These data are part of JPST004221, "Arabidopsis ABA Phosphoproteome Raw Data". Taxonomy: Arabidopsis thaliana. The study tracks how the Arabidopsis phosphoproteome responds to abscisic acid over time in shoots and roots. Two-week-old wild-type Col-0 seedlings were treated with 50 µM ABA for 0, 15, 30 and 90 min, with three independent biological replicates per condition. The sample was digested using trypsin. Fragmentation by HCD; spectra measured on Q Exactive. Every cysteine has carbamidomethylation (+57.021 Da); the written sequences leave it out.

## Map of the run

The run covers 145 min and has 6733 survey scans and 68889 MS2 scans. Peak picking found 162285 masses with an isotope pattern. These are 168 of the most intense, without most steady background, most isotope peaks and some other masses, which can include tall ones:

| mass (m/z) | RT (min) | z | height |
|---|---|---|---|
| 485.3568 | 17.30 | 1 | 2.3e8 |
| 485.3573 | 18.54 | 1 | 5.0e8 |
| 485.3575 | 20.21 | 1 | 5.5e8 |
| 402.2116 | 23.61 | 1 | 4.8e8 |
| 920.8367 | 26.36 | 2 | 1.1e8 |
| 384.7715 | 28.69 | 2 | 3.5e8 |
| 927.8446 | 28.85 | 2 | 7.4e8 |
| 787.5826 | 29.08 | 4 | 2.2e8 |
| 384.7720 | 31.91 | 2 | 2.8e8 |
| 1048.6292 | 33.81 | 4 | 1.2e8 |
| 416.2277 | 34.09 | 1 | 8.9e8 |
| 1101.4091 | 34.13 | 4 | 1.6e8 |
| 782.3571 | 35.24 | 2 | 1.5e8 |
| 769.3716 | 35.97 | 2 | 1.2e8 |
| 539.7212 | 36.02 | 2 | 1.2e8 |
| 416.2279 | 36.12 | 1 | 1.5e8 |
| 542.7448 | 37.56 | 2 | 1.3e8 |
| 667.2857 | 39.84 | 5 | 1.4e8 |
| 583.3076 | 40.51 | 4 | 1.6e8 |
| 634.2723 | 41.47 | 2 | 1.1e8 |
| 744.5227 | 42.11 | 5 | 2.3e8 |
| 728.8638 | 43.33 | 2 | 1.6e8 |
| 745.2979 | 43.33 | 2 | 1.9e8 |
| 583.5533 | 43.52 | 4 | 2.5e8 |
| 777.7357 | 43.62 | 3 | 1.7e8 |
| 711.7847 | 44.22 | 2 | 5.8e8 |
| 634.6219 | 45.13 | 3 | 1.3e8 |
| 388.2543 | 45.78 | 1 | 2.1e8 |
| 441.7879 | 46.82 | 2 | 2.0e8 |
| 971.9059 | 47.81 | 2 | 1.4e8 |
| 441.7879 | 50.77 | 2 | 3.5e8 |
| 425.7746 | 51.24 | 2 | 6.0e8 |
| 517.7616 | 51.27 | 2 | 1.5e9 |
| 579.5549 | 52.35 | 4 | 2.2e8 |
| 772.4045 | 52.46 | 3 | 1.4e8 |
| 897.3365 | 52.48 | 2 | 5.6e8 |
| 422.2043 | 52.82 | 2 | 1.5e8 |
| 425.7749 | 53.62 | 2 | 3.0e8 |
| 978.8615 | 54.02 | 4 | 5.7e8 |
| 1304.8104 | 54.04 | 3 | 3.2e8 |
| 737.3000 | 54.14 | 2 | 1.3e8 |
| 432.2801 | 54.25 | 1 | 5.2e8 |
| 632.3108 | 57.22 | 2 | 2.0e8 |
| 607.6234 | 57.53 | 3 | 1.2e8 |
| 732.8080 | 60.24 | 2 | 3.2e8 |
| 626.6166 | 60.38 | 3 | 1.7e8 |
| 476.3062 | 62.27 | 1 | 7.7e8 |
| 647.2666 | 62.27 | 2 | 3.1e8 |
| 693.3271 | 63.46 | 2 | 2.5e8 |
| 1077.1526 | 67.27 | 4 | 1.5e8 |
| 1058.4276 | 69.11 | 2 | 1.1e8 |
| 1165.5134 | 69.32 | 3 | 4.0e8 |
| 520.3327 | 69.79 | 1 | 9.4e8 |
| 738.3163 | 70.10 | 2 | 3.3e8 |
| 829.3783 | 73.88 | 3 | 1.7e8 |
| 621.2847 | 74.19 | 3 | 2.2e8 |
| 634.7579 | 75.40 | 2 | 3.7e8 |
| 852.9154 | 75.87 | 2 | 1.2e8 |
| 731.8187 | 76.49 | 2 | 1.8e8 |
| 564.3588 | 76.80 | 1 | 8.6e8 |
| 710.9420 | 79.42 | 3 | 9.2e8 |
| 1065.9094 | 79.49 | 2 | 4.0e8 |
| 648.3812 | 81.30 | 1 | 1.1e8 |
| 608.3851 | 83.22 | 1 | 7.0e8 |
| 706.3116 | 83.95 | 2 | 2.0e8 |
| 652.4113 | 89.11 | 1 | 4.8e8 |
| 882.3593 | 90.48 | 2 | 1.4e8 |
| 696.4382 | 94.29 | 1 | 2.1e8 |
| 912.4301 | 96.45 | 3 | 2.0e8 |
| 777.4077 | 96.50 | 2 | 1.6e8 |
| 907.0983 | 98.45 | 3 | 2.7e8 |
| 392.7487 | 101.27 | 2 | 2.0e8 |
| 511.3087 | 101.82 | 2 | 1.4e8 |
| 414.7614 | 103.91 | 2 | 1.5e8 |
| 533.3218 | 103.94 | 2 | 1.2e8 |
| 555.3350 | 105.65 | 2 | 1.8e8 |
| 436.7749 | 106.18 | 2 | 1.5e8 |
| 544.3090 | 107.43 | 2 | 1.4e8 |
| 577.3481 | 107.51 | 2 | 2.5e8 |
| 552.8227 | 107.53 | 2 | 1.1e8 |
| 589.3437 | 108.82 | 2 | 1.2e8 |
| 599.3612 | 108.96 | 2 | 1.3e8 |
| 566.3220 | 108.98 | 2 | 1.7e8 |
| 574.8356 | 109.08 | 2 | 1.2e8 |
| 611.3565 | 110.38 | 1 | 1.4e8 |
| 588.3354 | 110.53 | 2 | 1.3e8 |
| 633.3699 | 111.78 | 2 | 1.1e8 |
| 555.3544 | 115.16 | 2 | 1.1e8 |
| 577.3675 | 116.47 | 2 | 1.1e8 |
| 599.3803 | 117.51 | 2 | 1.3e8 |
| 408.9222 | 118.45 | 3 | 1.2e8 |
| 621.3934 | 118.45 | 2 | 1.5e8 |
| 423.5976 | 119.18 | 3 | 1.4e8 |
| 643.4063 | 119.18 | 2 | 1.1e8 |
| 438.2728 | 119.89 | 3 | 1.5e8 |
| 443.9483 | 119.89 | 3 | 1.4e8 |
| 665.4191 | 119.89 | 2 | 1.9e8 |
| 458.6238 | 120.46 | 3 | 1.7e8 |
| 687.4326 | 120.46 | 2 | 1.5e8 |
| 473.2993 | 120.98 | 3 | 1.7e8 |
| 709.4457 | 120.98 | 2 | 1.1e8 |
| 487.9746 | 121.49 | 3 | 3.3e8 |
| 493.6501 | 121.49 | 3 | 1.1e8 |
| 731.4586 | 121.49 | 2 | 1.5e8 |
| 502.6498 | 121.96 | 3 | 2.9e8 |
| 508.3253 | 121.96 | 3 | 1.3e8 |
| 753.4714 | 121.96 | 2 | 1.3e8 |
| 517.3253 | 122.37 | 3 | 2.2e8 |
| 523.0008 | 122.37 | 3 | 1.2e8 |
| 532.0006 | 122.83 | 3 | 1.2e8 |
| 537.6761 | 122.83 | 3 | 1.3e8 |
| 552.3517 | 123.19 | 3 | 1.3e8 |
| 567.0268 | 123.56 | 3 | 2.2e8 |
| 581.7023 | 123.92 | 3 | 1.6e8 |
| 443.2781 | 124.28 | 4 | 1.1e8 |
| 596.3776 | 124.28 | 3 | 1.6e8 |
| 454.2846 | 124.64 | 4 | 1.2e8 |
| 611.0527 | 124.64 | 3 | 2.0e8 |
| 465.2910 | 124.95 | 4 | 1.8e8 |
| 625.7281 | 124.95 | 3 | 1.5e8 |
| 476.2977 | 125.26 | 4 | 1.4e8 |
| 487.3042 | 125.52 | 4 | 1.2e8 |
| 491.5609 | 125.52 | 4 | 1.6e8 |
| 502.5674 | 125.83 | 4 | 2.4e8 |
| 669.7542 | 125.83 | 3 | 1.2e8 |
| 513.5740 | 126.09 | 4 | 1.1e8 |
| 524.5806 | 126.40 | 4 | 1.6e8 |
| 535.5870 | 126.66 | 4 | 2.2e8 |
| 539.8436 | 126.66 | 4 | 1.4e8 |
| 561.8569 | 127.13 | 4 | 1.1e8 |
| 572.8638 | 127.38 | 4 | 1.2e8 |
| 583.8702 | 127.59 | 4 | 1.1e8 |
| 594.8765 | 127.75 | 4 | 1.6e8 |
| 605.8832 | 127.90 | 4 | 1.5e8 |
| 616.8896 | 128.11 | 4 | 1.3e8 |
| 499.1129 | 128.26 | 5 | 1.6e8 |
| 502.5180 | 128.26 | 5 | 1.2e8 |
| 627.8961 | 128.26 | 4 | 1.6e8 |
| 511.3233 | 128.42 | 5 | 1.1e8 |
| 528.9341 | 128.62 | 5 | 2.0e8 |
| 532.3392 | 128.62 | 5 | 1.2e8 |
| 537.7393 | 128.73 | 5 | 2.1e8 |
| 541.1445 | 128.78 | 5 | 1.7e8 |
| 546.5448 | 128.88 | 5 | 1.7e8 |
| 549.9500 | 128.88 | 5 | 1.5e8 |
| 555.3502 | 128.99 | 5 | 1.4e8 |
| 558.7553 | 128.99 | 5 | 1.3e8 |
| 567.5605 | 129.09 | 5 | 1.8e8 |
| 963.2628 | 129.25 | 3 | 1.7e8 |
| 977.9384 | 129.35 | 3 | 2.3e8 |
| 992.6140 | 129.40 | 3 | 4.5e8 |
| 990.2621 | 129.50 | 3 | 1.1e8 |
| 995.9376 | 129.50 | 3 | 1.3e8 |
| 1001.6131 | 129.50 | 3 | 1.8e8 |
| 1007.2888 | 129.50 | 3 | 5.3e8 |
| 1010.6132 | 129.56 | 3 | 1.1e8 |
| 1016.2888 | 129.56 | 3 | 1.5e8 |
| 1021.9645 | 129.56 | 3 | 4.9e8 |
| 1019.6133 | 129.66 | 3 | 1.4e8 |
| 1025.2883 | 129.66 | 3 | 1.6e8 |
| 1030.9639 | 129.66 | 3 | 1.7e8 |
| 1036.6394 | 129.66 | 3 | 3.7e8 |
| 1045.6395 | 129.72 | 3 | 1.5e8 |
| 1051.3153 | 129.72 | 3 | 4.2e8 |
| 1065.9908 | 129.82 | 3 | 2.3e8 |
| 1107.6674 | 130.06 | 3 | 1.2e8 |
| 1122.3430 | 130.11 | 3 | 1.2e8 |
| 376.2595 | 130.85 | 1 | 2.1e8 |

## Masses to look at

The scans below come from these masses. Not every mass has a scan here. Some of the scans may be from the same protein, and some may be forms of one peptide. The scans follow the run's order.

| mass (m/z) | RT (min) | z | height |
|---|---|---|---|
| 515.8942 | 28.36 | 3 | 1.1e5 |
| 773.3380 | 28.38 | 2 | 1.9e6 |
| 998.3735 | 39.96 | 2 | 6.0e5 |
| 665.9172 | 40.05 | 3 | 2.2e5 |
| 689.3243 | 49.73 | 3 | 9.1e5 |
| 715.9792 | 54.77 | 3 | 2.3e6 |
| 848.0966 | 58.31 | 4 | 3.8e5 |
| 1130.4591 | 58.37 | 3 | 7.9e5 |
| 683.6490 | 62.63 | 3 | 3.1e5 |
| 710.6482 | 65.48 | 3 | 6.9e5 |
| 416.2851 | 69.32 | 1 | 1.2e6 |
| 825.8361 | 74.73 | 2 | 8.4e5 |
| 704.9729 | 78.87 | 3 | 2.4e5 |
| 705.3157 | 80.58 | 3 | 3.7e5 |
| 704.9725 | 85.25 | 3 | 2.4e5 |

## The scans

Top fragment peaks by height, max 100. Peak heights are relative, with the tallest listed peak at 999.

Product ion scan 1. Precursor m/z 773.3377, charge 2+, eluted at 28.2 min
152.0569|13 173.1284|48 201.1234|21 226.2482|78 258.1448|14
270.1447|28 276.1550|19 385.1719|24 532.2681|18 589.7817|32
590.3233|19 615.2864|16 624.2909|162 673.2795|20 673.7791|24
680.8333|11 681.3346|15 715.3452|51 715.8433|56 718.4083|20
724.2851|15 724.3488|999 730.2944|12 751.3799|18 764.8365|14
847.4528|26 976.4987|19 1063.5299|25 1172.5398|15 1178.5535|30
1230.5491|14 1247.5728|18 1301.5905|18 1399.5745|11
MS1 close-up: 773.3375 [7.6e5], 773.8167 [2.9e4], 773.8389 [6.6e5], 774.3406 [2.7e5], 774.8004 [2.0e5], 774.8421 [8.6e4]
Labelled peaks: 173.1284 is a2; 201.1234 is b2; 258.1448 is y2-H2O; 270.1447 is b3-H3PO4; 276.1550 is y2; 385.1719 is b4-H3PO4; 532.2681 is y9++; 589.7817 is y10++; 624.2909 is y11-H3PO4++; 673.2795 is y11++; 673.7791 is y11++ isotope; 680.8333 is y12-H3PO4++; 681.3346 is y12-H3PO4++ isotope; 718.4083 is y6; 724.3488 is parent-H3PO4++; 730.2944 is b7-H3PO4; 847.4528 is y7; 976.4987 is y8; 1063.5299 is y9; 1172.5398 is b11-H3PO4; 1178.5535 is y10; 1247.5728 is y11-H3PO4; 1301.5905 is b12-H3PO4; 1399.5745 is b12
Top candidate: SLS(ph)DSEEKSNLEK
Estimated confidence: confident

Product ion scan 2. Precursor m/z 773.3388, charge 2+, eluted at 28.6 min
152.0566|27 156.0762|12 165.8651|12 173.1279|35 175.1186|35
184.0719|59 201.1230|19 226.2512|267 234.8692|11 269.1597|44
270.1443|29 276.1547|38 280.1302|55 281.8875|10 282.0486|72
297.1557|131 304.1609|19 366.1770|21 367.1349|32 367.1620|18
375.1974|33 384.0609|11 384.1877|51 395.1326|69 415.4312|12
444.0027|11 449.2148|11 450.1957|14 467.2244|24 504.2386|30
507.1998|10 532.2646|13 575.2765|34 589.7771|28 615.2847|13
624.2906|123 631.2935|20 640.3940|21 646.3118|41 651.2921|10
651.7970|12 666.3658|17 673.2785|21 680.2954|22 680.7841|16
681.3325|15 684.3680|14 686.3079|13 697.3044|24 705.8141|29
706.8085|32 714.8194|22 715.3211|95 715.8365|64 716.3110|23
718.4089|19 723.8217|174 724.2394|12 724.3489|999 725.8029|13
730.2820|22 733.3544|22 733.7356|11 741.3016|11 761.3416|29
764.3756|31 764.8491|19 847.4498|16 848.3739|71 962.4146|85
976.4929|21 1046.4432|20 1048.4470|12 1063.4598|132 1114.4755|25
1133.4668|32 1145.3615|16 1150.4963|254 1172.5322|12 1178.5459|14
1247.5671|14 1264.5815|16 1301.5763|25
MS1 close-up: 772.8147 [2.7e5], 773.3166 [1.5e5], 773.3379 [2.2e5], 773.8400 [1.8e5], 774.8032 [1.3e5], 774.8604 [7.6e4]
Same precursor as scan 1 and at about the same time. Recurring here: that scan's y2, y6, y7, y8, y9++, y10, y10++ and y11++.
Labelled peaks: 173.1279 is a2; 201.1230 is b2; 270.1443 is b3-H3PO4; 276.1547 is y2; 532.2646 is y9++; 589.7771 is y10++; 624.2906 is y11-H3PO4++; 651.2921 is b12-H3PO4++; 651.7970 is b12-H3PO4++ isotope; 673.2785 is y11++; 718.4089 is y6; 724.3489 is parent-H3PO4++; 730.2820 is b7-H3PO4; 847.4498 is y7; 976.4929 is y8; 1172.5322 is b11-H3PO4; 1178.5459 is y10; 1247.5671 is y11-H3PO4; 1301.5763 is b12-H3PO4
Top candidate: SLS(ph)DSEEKSNLEK
Estimated confidence: confident

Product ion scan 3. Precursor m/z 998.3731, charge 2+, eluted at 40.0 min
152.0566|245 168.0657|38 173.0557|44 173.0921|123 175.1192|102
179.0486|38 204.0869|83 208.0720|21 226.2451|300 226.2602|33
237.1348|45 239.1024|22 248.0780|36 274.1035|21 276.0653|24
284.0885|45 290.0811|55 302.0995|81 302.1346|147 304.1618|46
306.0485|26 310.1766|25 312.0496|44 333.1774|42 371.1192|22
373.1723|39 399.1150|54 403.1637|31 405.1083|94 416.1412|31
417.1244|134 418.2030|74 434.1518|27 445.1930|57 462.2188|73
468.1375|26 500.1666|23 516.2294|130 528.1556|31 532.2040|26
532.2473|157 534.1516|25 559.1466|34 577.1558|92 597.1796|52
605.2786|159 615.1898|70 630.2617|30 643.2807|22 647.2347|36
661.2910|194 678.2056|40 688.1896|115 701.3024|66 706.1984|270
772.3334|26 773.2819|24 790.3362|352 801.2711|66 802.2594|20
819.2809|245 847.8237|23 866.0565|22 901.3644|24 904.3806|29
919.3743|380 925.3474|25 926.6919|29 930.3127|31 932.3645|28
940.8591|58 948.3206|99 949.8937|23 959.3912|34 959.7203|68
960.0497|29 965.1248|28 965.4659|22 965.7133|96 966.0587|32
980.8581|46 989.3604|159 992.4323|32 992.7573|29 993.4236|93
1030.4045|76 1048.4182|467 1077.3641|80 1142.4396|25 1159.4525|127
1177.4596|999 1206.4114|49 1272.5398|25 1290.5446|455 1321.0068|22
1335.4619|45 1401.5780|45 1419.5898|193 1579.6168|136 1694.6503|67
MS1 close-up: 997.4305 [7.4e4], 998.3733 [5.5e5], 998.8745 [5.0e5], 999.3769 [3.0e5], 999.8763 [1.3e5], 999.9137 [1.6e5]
Labelled peaks: 173.0557 is b2; 175.1192 is y1; 274.1035 is a3; 276.0653 is internal DC; 284.0885 is b3-H2O; 290.0811 is internal CE; 302.0995 is b3; 304.1618 is y2; 399.1150 is b4-H2O; 403.1637 is internal CEI; 405.1083 is internal EDC; 417.1244 is b4; 418.2030 is y3; 532.2040 is internal CEIE; 532.2473 is y4; 534.1516 is internal EDCE; 559.1466 is b5-H2O; 577.1558 is b5; 643.2807 is y5-H2O; 661.2910 is y5; 678.2056 is a6; 688.1896 is b6-H2O; 706.1984 is b6; 790.3362 is y6; 801.2711 is b7-H2O; 802.2594 is b7-NH3; 819.2809 is b7; 847.8237 is y13++; 901.3644 is y7-H2O; 919.3743 is y7; 930.3127 is b8-H2O; 940.8591 is y15++; 948.3206 is b8; 989.3604 is parent-H2O++; 1030.4045 is y8-H2O; 1048.4182 is y8; 1077.3641 is b9; 1159.4525 is y9-H2O; 1177.4596 is y9; 1206.4114 is b10; 1272.5398 is y10-H2O; 1290.5446 is y10; 1335.4619 is b11; 1401.5780 is y11-H2O; 1419.5898 is y11; 1579.6168 is y12; 1694.6503 is y13
Top candidate: N(deam)GEDCEIEEEEENNER
Estimated confidence: confident

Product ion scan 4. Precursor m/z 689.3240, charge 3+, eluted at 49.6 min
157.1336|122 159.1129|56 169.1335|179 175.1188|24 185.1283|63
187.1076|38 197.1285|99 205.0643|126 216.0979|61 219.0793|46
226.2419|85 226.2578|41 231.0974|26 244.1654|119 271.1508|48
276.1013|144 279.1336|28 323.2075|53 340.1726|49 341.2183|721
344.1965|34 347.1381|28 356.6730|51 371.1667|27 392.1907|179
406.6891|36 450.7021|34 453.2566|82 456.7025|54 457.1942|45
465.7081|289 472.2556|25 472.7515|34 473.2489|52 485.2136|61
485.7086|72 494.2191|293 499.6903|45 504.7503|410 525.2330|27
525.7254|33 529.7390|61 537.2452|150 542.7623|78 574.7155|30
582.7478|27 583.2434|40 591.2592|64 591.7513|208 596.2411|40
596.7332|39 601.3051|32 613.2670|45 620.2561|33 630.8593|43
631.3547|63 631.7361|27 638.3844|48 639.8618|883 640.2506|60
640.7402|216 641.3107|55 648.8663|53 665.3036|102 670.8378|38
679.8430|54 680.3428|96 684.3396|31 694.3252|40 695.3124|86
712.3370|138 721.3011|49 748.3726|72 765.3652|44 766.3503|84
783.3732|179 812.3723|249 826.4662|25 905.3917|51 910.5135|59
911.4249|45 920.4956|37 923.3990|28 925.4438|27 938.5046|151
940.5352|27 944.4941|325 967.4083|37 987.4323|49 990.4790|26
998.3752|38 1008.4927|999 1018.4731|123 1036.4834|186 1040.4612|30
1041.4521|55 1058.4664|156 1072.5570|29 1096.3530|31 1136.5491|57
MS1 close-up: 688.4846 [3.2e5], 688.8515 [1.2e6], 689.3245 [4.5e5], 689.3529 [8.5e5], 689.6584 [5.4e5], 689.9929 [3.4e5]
Labelled peaks: 175.1188 is y1; 276.1013 is internal AM(ox)G; 344.1965 is internal PVF; 347.1381 is internal AM(ox)GA; 371.1667 is b3; 406.6891 is y7++; 472.2556 is internal PVFQ; 472.7515 is y9-CH4SO++; 473.2489 is y5-CH4SO; 504.7503 is y9++; 537.2452 is y5; 596.2411 is b6-NH3; 601.3051 is y6-CH4SO; 613.2670 is b6; 665.3036 is y6; 684.3396 is a7; 694.3252 is b7-H2O; 695.3124 is b7-NH3; 712.3370 is b7; 748.3726 is y7-CH4SO; 765.3652 is b8-H2O; 766.3503 is b8-NH3; 783.3732 is b8; 812.3723 is y7; 944.4941 is y9-CH4SO; 987.4323 is b10; 990.4790 is y9-H2O; 1008.4927 is y9; 1040.4612 is b11-H2O; 1058.4664 is b11; 1072.5570 is y11-CH4SO; 1136.5491 is y11
Top candidate: QQNQGGVAM(ox)GAPVFQGGM(ox)TR
Estimated confidence: confident

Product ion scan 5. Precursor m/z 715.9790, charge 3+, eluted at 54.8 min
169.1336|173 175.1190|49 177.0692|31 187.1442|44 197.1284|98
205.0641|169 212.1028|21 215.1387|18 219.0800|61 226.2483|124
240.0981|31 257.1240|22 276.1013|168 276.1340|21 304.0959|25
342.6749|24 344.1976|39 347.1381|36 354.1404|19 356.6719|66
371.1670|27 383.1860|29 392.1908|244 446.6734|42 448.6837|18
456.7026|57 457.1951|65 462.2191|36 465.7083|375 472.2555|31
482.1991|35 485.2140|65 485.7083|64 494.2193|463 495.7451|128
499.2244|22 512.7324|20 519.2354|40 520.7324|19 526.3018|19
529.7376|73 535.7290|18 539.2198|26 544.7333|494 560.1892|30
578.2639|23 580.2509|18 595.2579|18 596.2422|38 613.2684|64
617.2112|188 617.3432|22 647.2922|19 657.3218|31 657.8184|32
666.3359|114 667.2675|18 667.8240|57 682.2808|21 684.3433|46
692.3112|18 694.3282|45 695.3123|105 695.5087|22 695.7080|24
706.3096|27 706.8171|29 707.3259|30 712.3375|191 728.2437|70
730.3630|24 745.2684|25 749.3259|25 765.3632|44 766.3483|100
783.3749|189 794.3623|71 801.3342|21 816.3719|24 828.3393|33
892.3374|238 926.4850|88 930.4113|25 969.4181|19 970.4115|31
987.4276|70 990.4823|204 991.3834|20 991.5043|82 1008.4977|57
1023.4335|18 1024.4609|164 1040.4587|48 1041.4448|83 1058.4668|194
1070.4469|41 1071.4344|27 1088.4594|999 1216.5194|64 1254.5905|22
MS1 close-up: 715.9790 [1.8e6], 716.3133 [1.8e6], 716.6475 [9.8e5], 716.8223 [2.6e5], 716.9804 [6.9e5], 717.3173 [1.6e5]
Relative to scan 4, this peptide measures about 79.97 Da heavier. Shared peaks include scan 4's b3, b6, b7, b8, b10, b11 and y1. Shifted by that mass, divided by the ion's charge: scan 4's y5 to 617.2112, y6 to 745.2684, y7 to 892.3374, y7++ to 446.6734, y9 to 1088.4594.
Labelled peaks: 169.1336 is internal PV-CO; 175.1190 is y1; 177.0692 is internal M(ox)G-CO; 197.1284 is internal PV; 205.0641 is internal M(ox)G; 219.0800 is internal AM(ox); 240.0981 is b2-NH3; 257.1240 is b2; 276.1013 is internal AM(ox)G; 276.1340 is internal FQ; 344.1976 is internal PVF; 347.1381 is internal AM(ox)GA; 354.1404 is b3-NH3; 371.1670 is b3; 446.6734 is y7++; 472.2555 is internal PVFQ; 482.1991 is b4-NH3; 495.7451 is y9-H3PO4++; 499.2244 is b4; 512.7324 is y9-CH4SO++; 519.2354 is y5-H3PO4; 535.7290 is y9-H2O++; 539.2198 is b5-NH3; 544.7333 is y9++; 560.1892 is y4; 580.2509 is y10++; 595.2579 is b6-H2O; 596.2422 is b6-NH3; 613.2684 is b6; 617.2112 is y5; 647.2922 is y6-H3PO4; 682.2808 is y12++; 684.3433 is a7; 694.3282 is b7-H2O; 695.3123 is b7-NH3; 712.3375 is b7; 728.2437 is y6-NH3; 745.2684 is y6; 765.3632 is b8-H2O; 766.3483 is b8-NH3; 783.3749 is b8; 794.3623 is y7-H3PO4; 828.3393 is y7-CH4SO; 892.3374 is y7; 930.4113 is b9; 969.4181 is b10-H2O; 970.4115 is b10-NH3; 987.4276 is b10; 990.4823 is y9-H3PO4; 1024.4609 is y9-CH4SO; 1040.4587 is b11-H2O; 1041.4448 is b11-NH3; 1058.4668 is b11; 1070.4469 is y9-H2O; 1071.4344 is y9-NH3; 1088.4594 is y9; 1216.5194 is y11; 1254.5905 is b13
Top candidate: QQNQGGVAM(ox)GAPVFQGGM(ox)T(ph)R
Estimated confidence: confident

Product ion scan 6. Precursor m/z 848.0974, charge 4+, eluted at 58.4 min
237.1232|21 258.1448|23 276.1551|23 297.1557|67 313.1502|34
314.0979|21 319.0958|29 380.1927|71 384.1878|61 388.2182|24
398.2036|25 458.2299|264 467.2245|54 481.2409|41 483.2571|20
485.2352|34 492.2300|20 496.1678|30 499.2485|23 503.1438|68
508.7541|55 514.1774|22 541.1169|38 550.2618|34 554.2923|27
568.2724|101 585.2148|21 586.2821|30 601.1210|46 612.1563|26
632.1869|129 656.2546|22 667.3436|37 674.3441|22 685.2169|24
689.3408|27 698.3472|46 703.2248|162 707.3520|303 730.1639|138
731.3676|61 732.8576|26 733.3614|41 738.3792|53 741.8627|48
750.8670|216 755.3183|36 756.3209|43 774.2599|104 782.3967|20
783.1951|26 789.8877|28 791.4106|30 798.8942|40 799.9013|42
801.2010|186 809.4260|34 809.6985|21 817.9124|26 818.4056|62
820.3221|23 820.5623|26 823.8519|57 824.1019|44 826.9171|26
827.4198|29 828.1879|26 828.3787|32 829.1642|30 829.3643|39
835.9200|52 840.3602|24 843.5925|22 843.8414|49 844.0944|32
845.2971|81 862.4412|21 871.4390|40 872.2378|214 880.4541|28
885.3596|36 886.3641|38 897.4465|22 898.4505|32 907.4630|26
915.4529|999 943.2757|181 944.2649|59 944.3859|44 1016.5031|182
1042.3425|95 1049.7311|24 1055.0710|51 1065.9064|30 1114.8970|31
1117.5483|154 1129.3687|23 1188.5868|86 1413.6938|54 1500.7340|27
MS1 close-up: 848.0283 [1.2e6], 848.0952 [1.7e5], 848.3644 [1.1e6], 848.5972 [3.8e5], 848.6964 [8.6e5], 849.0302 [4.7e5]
Labelled peaks: 258.1448 is y2-H2O; 276.1551 is y2; 492.2300 is y4; 738.3792 is b7-H2O; 774.2599 is y6; 843.5925 is parent-H2O++++; 843.8414 is parent-NH3++++; 844.0944 is parent-NH3++++ isotope; 1055.0710 is y26+++; 1065.9064 is y18-H3PO4++; 1114.8970 is y18++
Top candidate: LLGTQENYELGNEDEEKNERSS(ph)S(ph)DSEEK
Estimated confidence: unlikely
Next best: LLGTQENYELGNEDEEKNERS(ph)SS(ph)DSEEK (unlikely)
The doubt is over which residue is modified.

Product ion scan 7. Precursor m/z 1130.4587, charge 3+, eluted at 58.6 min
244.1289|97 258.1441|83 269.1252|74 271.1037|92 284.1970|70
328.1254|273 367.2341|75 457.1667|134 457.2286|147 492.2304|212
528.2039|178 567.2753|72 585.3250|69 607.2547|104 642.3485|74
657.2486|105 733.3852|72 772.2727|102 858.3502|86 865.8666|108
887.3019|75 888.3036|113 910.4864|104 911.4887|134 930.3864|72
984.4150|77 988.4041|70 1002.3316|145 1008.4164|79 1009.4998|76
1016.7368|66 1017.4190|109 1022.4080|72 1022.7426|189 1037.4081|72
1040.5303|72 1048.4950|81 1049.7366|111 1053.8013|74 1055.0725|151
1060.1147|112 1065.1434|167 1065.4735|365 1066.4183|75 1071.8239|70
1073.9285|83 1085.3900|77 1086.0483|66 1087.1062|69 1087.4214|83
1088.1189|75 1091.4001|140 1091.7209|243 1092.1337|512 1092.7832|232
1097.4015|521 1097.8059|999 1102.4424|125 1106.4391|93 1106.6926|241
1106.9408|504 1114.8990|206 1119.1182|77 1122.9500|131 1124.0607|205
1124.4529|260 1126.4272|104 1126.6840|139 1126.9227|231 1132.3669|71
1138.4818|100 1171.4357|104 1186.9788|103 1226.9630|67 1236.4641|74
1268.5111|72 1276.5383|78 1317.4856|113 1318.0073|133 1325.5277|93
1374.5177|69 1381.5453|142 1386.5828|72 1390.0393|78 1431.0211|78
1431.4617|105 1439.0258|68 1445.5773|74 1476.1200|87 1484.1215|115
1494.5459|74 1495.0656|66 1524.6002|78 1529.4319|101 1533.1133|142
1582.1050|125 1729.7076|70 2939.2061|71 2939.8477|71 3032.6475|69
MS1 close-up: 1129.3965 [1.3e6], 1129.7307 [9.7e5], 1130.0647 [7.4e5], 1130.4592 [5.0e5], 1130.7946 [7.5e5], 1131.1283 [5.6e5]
Labelled peaks: 258.1441 is y2-H2O; 284.1970 is b3; 367.2341 is b4-H2O; 492.2304 is y4; 607.2547 is y5; 642.3485 is b6; 858.3502 is y14-H3PO4++; 1037.4081 is y17-H3PO4++; 1048.4950 is b9; 1055.0725 is y26+++; 1097.8059 is parent-H3PO4+++; 1114.8990 is y18++; 1124.4529 is parent-H2O+++; 1171.4357 is y19++; 1186.9788 is y20-H3PO4++; 1226.9630 is y20-H2O++; 1268.5111 is y21-H3PO4++; 1317.4856 is y21++; 1325.5277 is y22-H3PO4++; 1374.5177 is y22++; 1390.0393 is y23-H3PO4++; 1439.0258 is y23++; 1494.5459 is y24-NH3++; 1533.1133 is y26-H3PO4++; 1582.1050 is y26++
Top candidate: LLGTQENYELGNEDEEKNERS(ph)SS(ph)DSEEK
Estimated confidence: unlikely
Next best: LLGTQENYELGNEDEEKNERSS(ph)S(ph)DSEEK (unlikely); LLGTQENYELGNEDEEKNERS(ph)S(ph)SDSEEK (unlikely)
The doubt is over which residue is modified.

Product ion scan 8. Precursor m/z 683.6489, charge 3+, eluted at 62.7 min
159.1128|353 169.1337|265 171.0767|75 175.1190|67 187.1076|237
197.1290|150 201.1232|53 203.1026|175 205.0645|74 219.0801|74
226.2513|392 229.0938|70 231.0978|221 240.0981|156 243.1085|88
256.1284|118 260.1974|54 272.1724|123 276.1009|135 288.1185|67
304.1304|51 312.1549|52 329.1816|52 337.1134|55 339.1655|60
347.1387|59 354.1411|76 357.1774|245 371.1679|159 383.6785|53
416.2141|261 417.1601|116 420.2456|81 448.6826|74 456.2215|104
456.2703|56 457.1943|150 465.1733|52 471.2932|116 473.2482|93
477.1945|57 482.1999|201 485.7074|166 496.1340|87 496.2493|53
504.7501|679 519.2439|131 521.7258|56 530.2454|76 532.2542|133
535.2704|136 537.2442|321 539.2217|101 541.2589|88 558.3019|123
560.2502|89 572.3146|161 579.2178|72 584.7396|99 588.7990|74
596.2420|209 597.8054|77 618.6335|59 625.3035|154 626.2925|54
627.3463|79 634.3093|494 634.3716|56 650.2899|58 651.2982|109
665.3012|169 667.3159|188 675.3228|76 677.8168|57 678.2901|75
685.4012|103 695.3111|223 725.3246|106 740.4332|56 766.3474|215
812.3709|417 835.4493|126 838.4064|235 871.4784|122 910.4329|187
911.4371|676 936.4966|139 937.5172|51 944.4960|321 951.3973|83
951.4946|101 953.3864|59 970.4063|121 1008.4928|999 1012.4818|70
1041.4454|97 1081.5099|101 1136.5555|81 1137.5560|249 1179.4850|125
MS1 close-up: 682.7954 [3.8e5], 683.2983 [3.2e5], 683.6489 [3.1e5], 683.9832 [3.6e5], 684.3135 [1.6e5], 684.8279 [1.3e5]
Relative to scan 4, the neutral mass is about 17.03 Da lighter. The peaks in common include that scan's y1, y5, y6, y7, y9, y9++ and y11. Moved by the same mass: scan 4's b3 to 354.1411, b6 to 596.2420, b7 to 695.3111, b8 to 766.3474, b10 to 970.4063.
Labelled peaks: 175.1190 is y1; 240.0981 is b2; 243.1085 is internal QGG; 276.1009 is internal AM(ox)G; 337.1134 is b3-NH3; 347.1387 is internal AM(ox)GA; 354.1411 is b3; 371.1679 is internal QNQ; 456.2215 is y8++; 465.1733 is b4-NH3; 473.2482 is y5-CH4SO; 482.1999 is b4; 504.7501 is y9++; 537.2442 is y5; 539.2217 is b5; 579.2178 is b6-NH3; 596.2420 is b6; 665.3012 is y6; 667.3159 is a7; 677.8168 is y13++; 678.2901 is b7-NH3; 695.3111 is b7; 766.3474 is b8; 812.3709 is y7; 911.4371 is y8; 944.4960 is y9-CH4SO; 953.3864 is b10-NH3; 970.4063 is b10; 1008.4928 is y9; 1041.4454 is b11; 1136.5555 is y11
Top candidate: (pyro)-QQNQGGVAM(ox)GAPVFQGGM(ox)TR
Estimated confidence: confident

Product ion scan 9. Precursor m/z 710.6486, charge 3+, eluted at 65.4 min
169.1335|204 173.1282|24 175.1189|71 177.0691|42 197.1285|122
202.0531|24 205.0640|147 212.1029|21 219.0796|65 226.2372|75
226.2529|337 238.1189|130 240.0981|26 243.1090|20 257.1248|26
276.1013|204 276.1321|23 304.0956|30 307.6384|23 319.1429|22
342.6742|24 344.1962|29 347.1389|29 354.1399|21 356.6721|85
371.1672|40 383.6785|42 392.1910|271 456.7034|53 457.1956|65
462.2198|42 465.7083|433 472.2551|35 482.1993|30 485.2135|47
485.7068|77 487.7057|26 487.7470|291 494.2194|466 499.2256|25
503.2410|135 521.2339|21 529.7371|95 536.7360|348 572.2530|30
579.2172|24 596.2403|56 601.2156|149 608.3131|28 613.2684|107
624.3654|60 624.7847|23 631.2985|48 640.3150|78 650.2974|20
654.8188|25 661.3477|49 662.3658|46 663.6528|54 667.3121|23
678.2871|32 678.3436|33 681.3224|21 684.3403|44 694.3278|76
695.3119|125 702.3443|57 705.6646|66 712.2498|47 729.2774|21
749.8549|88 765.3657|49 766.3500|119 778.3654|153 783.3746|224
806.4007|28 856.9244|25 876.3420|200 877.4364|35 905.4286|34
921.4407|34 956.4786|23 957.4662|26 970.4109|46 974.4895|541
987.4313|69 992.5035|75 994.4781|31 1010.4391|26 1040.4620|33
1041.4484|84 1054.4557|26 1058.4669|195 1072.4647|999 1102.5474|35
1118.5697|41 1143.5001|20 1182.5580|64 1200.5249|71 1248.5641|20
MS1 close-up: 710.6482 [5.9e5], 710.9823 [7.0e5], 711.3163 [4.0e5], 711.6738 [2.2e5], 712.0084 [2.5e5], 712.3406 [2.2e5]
Against scan 5, the neutral mass is about 15.99 Da lighter. The peaks in common include that scan's b2, b3, b4, b6, b8, b10, b11 and y1. Moved by the same mass, divided by the ion's charge: scan 5's y5 to 601.2156, y6 to 729.2774, y7 to 876.3420, y9 to 1072.4647, y9++ to 536.7360.
Labelled peaks: 169.1335 is internal PV-CO; 175.1189 is y1; 177.0691 is internal M(ox)G-CO; 197.1285 is internal PV; 205.0640 is internal M(ox)G; 219.0796 is internal AM(ox); 240.0981 is b2-NH3; 243.1090 is internal QN; 257.1248 is b2; 276.1013 is internal AM(ox)G; 276.1321 is internal FQ; 344.1962 is internal PVF; 347.1389 is internal AM(ox)GA; 354.1399 is b3-NH3; 371.1672 is b3; 472.2551 is internal PVFQ; 482.1993 is b4-NH3; 487.7470 is y9-H3PO4++; 499.2256 is b4; 503.2410 is y5-H3PO4; 536.7360 is y9++; 572.2530 is y10++; 596.2403 is b6-NH3; 601.2156 is y5; 613.2684 is b6; 631.2985 is y6-H3PO4; 694.3278 is b7-H2O; 695.3119 is b7-NH3; 712.2498 is y6-NH3; 729.2774 is y6; 765.3657 is b8-H2O; 766.3500 is b8-NH3; 778.3654 is y7-H3PO4; 783.3746 is b8; 876.3420 is y7; 877.4364 is y8-H3PO4; 970.4109 is b10-NH3; 974.4895 is y9-H3PO4; 987.4313 is b10; 1040.4620 is b11-H2O; 1041.4484 is b11-NH3; 1054.4557 is y9-H2O; 1058.4669 is b11; 1072.4647 is y9; 1102.5474 is y11-H3PO4; 1143.5001 is y10; 1200.5249 is y11
Top candidate: QQNQGGVAM(ox)GAPVFQGGMT(ph)R
Estimated confidence: confident

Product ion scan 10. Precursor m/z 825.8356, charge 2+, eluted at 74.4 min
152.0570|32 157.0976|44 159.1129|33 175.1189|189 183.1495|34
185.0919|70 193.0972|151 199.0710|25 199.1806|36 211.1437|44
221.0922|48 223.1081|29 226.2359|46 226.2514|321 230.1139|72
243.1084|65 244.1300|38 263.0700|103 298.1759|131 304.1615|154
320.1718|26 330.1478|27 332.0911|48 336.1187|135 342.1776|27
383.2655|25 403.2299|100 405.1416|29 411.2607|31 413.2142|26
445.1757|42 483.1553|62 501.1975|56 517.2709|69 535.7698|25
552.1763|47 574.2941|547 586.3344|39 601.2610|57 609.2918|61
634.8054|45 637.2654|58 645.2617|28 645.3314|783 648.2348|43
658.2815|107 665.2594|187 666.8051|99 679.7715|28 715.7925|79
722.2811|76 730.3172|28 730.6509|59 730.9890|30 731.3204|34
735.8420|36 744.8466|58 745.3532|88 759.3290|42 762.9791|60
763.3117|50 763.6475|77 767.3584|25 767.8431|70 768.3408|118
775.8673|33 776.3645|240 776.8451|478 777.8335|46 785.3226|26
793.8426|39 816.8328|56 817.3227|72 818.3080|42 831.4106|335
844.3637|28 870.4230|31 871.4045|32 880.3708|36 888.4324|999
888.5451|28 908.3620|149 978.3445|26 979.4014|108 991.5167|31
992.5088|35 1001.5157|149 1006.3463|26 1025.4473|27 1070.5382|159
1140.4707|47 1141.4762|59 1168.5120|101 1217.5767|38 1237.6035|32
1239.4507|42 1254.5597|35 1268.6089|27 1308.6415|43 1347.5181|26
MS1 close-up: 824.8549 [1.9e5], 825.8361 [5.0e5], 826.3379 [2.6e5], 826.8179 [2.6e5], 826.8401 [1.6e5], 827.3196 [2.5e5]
Labelled peaks: 175.1189 is y1; 193.0972 is a2; 221.0922 is b2; 243.1084 is internal AGN; 263.0700 is internal DM(ox); 304.1615 is y2; 336.1187 is b3; 342.1776 is internal AGNV; 403.2299 is y3; 483.1553 is b4; 517.2709 is y4; 535.7698 is y10-H3PO4++; 552.1763 is b5-H3PO4; 574.2941 is y5; 609.2918 is y11-H3PO4++; 645.3314 is y6; 658.2815 is y11++; 665.2594 is b6-H3PO4; 666.8051 is y12-H3PO4++; 715.7925 is y12++; 722.2811 is b7-H3PO4; 776.8451 is parent-H3PO4++; 816.8328 is parent-H2O++; 817.3227 is parent-NH3++; 831.4106 is y7; 870.4230 is y8-H2O; 871.4045 is y8-NH3; 888.4324 is y8; 908.3620 is b8-H3PO4; 978.3445 is a8; 979.4014 is b9-H3PO4; 1001.5157 is y9; 1006.3463 is b8; 1070.5382 is y10-H3PO4; 1168.5120 is y10; 1217.5767 is y11-H3PO4; 1347.5181 is b12
Top candidate: GYDM(ox)S(ph)LGWAGNVER
Estimated confidence: confident

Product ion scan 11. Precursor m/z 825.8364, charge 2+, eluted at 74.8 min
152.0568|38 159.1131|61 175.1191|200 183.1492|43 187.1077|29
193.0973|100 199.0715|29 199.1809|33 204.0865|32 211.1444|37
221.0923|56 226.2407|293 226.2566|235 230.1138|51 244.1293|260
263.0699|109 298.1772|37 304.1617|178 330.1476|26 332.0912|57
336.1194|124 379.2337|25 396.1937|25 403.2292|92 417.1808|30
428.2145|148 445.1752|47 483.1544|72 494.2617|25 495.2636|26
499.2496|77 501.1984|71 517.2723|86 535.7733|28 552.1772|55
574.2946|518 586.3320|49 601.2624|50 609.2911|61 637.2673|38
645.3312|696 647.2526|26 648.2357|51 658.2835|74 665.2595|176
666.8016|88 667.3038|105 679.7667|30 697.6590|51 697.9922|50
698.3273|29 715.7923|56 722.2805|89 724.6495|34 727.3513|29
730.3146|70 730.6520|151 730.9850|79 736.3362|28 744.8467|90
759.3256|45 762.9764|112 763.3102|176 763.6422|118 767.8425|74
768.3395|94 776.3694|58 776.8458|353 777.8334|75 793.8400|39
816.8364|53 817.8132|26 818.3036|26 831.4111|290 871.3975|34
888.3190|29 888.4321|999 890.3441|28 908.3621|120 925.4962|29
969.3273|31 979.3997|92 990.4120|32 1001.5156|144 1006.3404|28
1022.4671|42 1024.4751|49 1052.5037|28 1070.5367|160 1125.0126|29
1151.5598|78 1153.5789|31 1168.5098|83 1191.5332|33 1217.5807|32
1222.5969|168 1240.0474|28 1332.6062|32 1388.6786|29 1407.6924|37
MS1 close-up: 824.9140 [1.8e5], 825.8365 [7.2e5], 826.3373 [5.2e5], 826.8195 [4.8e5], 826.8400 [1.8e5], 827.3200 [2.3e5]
The same precursor as scan 10 and at about the same time. Shared peaks include scan 10's y5, y6, y7, y8, y9, y10, y11++ and y12++.
Labelled peaks: 175.1191 is y1; 193.0973 is a2; 221.0923 is b2; 263.0699 is internal DM(ox); 304.1617 is y2; 336.1194 is b3; 403.2292 is y3; 483.1544 is b4; 517.2723 is y4; 535.7733 is y10-H3PO4++; 552.1772 is b5-H3PO4; 574.2946 is y5; 609.2911 is y11-H3PO4++; 645.3312 is y6; 658.2835 is y11++; 665.2595 is b6-H3PO4; 666.8016 is y12-H3PO4++; 667.3038 is y12-H3PO4++ isotope; 715.7923 is y12++; 722.2805 is b7-H3PO4; 776.8458 is parent-H3PO4++; 793.8400 is parent-CH4SO++; 816.8364 is parent-H2O++; 831.4111 is y7; 871.3975 is y8-NH3; 888.4321 is y8; 908.3621 is b8-H3PO4; 979.3997 is b9-H3PO4; 1001.5156 is y9; 1006.3404 is b8; 1070.5367 is y10-H3PO4; 1168.5098 is y10; 1217.5807 is y11-H3PO4; 1332.6062 is y12-H3PO4
Top candidate: GYDM(ox)S(ph)LGWAGNVER
Estimated confidence: confident

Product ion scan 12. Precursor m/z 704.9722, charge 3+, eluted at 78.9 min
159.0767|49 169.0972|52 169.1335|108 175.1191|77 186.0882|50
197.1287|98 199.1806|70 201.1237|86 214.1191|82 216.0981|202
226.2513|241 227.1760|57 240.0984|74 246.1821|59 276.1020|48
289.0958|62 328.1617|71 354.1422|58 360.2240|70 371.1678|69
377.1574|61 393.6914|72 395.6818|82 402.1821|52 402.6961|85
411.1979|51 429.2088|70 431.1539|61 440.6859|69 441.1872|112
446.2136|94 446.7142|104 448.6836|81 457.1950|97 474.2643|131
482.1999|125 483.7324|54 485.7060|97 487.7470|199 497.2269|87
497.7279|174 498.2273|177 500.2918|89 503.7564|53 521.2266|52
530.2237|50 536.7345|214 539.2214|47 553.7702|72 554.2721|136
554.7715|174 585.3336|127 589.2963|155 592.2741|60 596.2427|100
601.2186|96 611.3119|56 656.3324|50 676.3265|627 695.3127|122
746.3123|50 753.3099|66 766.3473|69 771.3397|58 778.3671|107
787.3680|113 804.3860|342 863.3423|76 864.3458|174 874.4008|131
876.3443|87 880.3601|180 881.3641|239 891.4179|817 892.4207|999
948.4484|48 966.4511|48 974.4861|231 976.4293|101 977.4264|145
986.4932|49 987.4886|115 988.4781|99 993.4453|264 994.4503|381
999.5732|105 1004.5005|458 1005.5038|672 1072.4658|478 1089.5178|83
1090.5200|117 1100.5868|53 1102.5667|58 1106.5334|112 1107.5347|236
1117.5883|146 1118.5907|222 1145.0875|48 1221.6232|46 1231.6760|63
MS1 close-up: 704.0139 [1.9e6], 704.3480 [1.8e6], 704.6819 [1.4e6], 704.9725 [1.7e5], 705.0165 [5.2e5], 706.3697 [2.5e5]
Relative to scan 9, this peptide measures about 17.03 Da lighter. The peaks in common include that scan's y1, y5, y7, y9 and y9++. Moved by the same mass: that scan's b2 to 240.0984, b3 to 354.1422, b4 to 482.1999, b6 to 596.2427, b8 to 766.3473.
Labelled peaks: 175.1191 is y1; 240.0984 is b2; 354.1422 is b3; 446.2136 is y4-H3PO4; 482.1999 is b4; 487.7470 is y9-H3PO4++; 536.7345 is y9++; 539.2214 is b5; 596.2427 is b6; 601.2186 is y5; 695.3127 is b7; 766.3473 is b8; 778.3671 is y7-H3PO4; 876.3443 is y7; 974.4861 is y9-H3PO4; 1072.4658 is y9
Top candidate: (pyro)-QQNQGGVAM(ox)GAPVFQGGMT(ph)R
Estimated confidence: confident
Another precursor seems to contribute: AAANTYCQLLLSQSDNNVK [z=3] - 214.1191 is b3; 246.1821 is y2; 328.1617 is b4; 360.2240 is y3; 429.2088 is b5; 474.2643 is y4; 589.2963 is y5; 592.2741 is b6; 676.3265 is y6; 804.3860 is y7; 880.3601 is b8; 891.4179 is y8; 993.4453 is b9; 1004.5005 is y9; 1106.5334 is b10; 1117.5883 is y10

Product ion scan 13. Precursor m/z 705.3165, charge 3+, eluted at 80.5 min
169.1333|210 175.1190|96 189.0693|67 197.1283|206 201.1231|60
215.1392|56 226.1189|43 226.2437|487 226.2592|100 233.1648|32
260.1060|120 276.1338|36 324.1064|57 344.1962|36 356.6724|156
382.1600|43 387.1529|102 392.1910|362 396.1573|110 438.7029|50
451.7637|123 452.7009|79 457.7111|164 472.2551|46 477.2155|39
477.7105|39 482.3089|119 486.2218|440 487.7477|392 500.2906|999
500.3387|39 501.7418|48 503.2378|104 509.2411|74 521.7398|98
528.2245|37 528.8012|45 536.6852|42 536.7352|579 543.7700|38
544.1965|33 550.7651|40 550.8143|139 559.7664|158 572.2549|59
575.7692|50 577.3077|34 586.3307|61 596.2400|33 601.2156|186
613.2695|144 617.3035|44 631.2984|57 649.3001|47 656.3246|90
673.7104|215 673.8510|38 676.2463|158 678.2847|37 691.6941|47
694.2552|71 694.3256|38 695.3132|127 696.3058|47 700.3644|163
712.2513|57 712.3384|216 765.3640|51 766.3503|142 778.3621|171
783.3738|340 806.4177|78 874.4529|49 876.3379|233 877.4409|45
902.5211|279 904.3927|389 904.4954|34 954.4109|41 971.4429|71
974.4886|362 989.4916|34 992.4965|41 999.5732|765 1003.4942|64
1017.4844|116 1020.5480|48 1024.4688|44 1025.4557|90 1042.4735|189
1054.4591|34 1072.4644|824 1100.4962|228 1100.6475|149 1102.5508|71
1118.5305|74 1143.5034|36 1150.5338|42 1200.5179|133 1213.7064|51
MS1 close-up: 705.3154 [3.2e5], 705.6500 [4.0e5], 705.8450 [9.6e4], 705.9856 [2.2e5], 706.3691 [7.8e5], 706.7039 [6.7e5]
Against scan 9, the neutral mass is about 16.00 Da lighter. The peaks in common include scan 9's y1, y5, y7, y9, y9++, y10, y10++ and y11. Shifted by that mass: that scan's b10 to 971.4429, b11 to 1042.4735.
Labelled peaks: 175.1190 is y1; 226.1189 is internal GAP; 260.1060 is internal AMG; 344.1962 is internal PVF; 472.2551 is internal PVFQ; 487.7477 is y9-H3PO4++; 503.2378 is y5-H3PO4; 528.2245 is y9-NH3++; 536.7352 is y9++; 544.1965 is y4; 572.2549 is y10++; 596.2400 is b6-NH3; 601.2156 is y5; 613.2695 is b6; 617.3035 is y12-H3PO4++; 631.2984 is y6-H3PO4; 694.3256 is b7-H2O; 695.3132 is b7-NH3; 712.2513 is y6-NH3; 712.3384 is b7; 765.3640 is b8-H2O; 766.3503 is b8-NH3; 778.3621 is y7-H3PO4; 783.3738 is b8; 876.3379 is y7; 877.4409 is y8-H3PO4; 954.4109 is b10-NH3; 971.4429 is b10; 974.4886 is y9-H3PO4; 1024.4688 is b11-H2O; 1025.4557 is b11-NH3; 1042.4735 is b11; 1054.4591 is y9-H2O; 1072.4644 is y9; 1102.5508 is y11-H3PO4; 1143.5034 is y10; 1200.5179 is y11
Top candidate: QQNQGGVAMGAPVFQGGMT(ph)R
Estimated confidence: confident

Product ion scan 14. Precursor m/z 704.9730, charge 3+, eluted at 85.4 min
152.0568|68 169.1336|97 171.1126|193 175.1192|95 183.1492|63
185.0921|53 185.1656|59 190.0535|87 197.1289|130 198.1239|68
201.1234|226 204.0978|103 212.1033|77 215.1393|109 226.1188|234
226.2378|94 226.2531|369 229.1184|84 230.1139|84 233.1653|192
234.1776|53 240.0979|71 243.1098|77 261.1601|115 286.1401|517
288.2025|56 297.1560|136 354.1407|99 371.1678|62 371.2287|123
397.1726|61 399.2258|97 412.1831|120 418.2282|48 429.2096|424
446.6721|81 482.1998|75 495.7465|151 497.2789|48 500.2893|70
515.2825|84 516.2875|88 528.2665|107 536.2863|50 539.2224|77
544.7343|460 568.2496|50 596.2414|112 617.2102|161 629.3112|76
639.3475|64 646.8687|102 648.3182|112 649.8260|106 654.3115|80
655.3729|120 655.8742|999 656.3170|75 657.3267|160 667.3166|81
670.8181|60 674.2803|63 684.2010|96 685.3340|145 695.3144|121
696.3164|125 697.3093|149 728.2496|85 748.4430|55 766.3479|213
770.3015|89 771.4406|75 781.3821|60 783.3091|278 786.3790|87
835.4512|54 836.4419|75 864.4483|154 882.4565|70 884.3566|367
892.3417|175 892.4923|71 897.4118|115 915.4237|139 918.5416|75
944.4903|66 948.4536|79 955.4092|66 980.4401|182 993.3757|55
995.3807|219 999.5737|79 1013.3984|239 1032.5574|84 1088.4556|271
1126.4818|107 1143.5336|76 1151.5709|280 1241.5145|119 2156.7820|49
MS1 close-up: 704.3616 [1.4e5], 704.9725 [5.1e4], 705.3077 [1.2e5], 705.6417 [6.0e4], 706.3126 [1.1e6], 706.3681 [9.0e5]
The same precursor as scan 12, but 6 min later. A modification may sit on another residue here, which would move the fragments between the two sites. Recurring here: scan 12's b2, b3, b4, b5, b6, b7, b8 and y1.
Labelled peaks: 175.1192 is y1; 212.1033 is a2; 240.0979 is b2; 354.1407 is b3; 446.6721 is y7++; 482.1998 is b4; 495.7465 is y9-H3PO4++; 539.2224 is b5; 544.7343 is y9++; 568.2496 is a6; 596.2414 is b6; 617.2102 is y5; 667.3166 is a7; 674.2803 is y12++; 695.3144 is b7; 728.2496 is y6-NH3; 766.3479 is b8; 892.3417 is y7; 1088.4556 is y9
Top candidate: (pyro)-QQNQGGVAMGAPVFQGGM(ox)T(ph)R
Estimated confidence: confident

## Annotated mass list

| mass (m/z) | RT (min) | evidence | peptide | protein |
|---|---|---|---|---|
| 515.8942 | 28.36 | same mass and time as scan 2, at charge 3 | SLS(ph)DSEEKSNLEK | MEB2 |
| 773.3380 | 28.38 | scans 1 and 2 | SLS(ph)DSEEKSNLEK | MEB2 |
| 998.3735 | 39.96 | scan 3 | N(deam)GEDCEIEEEEENNER | MEB2 |
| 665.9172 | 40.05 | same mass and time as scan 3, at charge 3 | N(deam)GEDCEIEEEEENNER | MEB2 |
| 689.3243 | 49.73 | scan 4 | QQNQGGVAM(ox)GAPVFQGGM(ox)TR | PCR2 |
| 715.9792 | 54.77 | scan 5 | QQNQGGVAM(ox)GAPVFQGGM(ox)T(ph)R | PCR2 |
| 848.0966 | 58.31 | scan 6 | LLGTQENYELGNEDEEKNERSS(ph)S(ph)DSEEK (only a guess) | MEB2, if the peptide is right |
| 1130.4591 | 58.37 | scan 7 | LLGTQENYELGNEDEEKNERS(ph)SS(ph)DSEEK (site uncertain) | MEB2 |
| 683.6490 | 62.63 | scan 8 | (pyro)-QQNQGGVAM(ox)GAPVFQGGM(ox)TR | PCR2 |
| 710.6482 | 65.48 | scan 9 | QQNQGGVAM(ox)GAPVFQGGMT(ph)R | PCR2 |
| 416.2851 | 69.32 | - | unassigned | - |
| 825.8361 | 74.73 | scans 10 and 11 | GYDM(ox)S(ph)LGWAGNVER | PCR2 |
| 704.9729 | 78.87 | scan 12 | (pyro)-QQNQGGVAM(ox)GAPVFQGGMT(ph)R | PCR2 |
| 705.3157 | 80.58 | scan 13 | QQNQGGVAMGAPVFQGGMT(ph)R | PCR2 |
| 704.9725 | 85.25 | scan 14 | (pyro)-QQNQGGVAMGAPVFQGGM(ox)T(ph)R | PCR2 |

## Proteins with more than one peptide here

- Scans 1, 2, 3 and 7: 3 peptides of Membrane protein of ER body 2 (MEB2, F4KFS7). These scans cover residues 140-196 of its 550 residues. Scan 6 may belong here too.
- Scans 4, 5, 8, 9, 10, 11, 12, 13 and 14: 2 peptides of Protein PLANT CADMIUM RESISTANCE 2 (PCR2, Q9LQU4). These scans cover residues 119-152 of its 152 residues.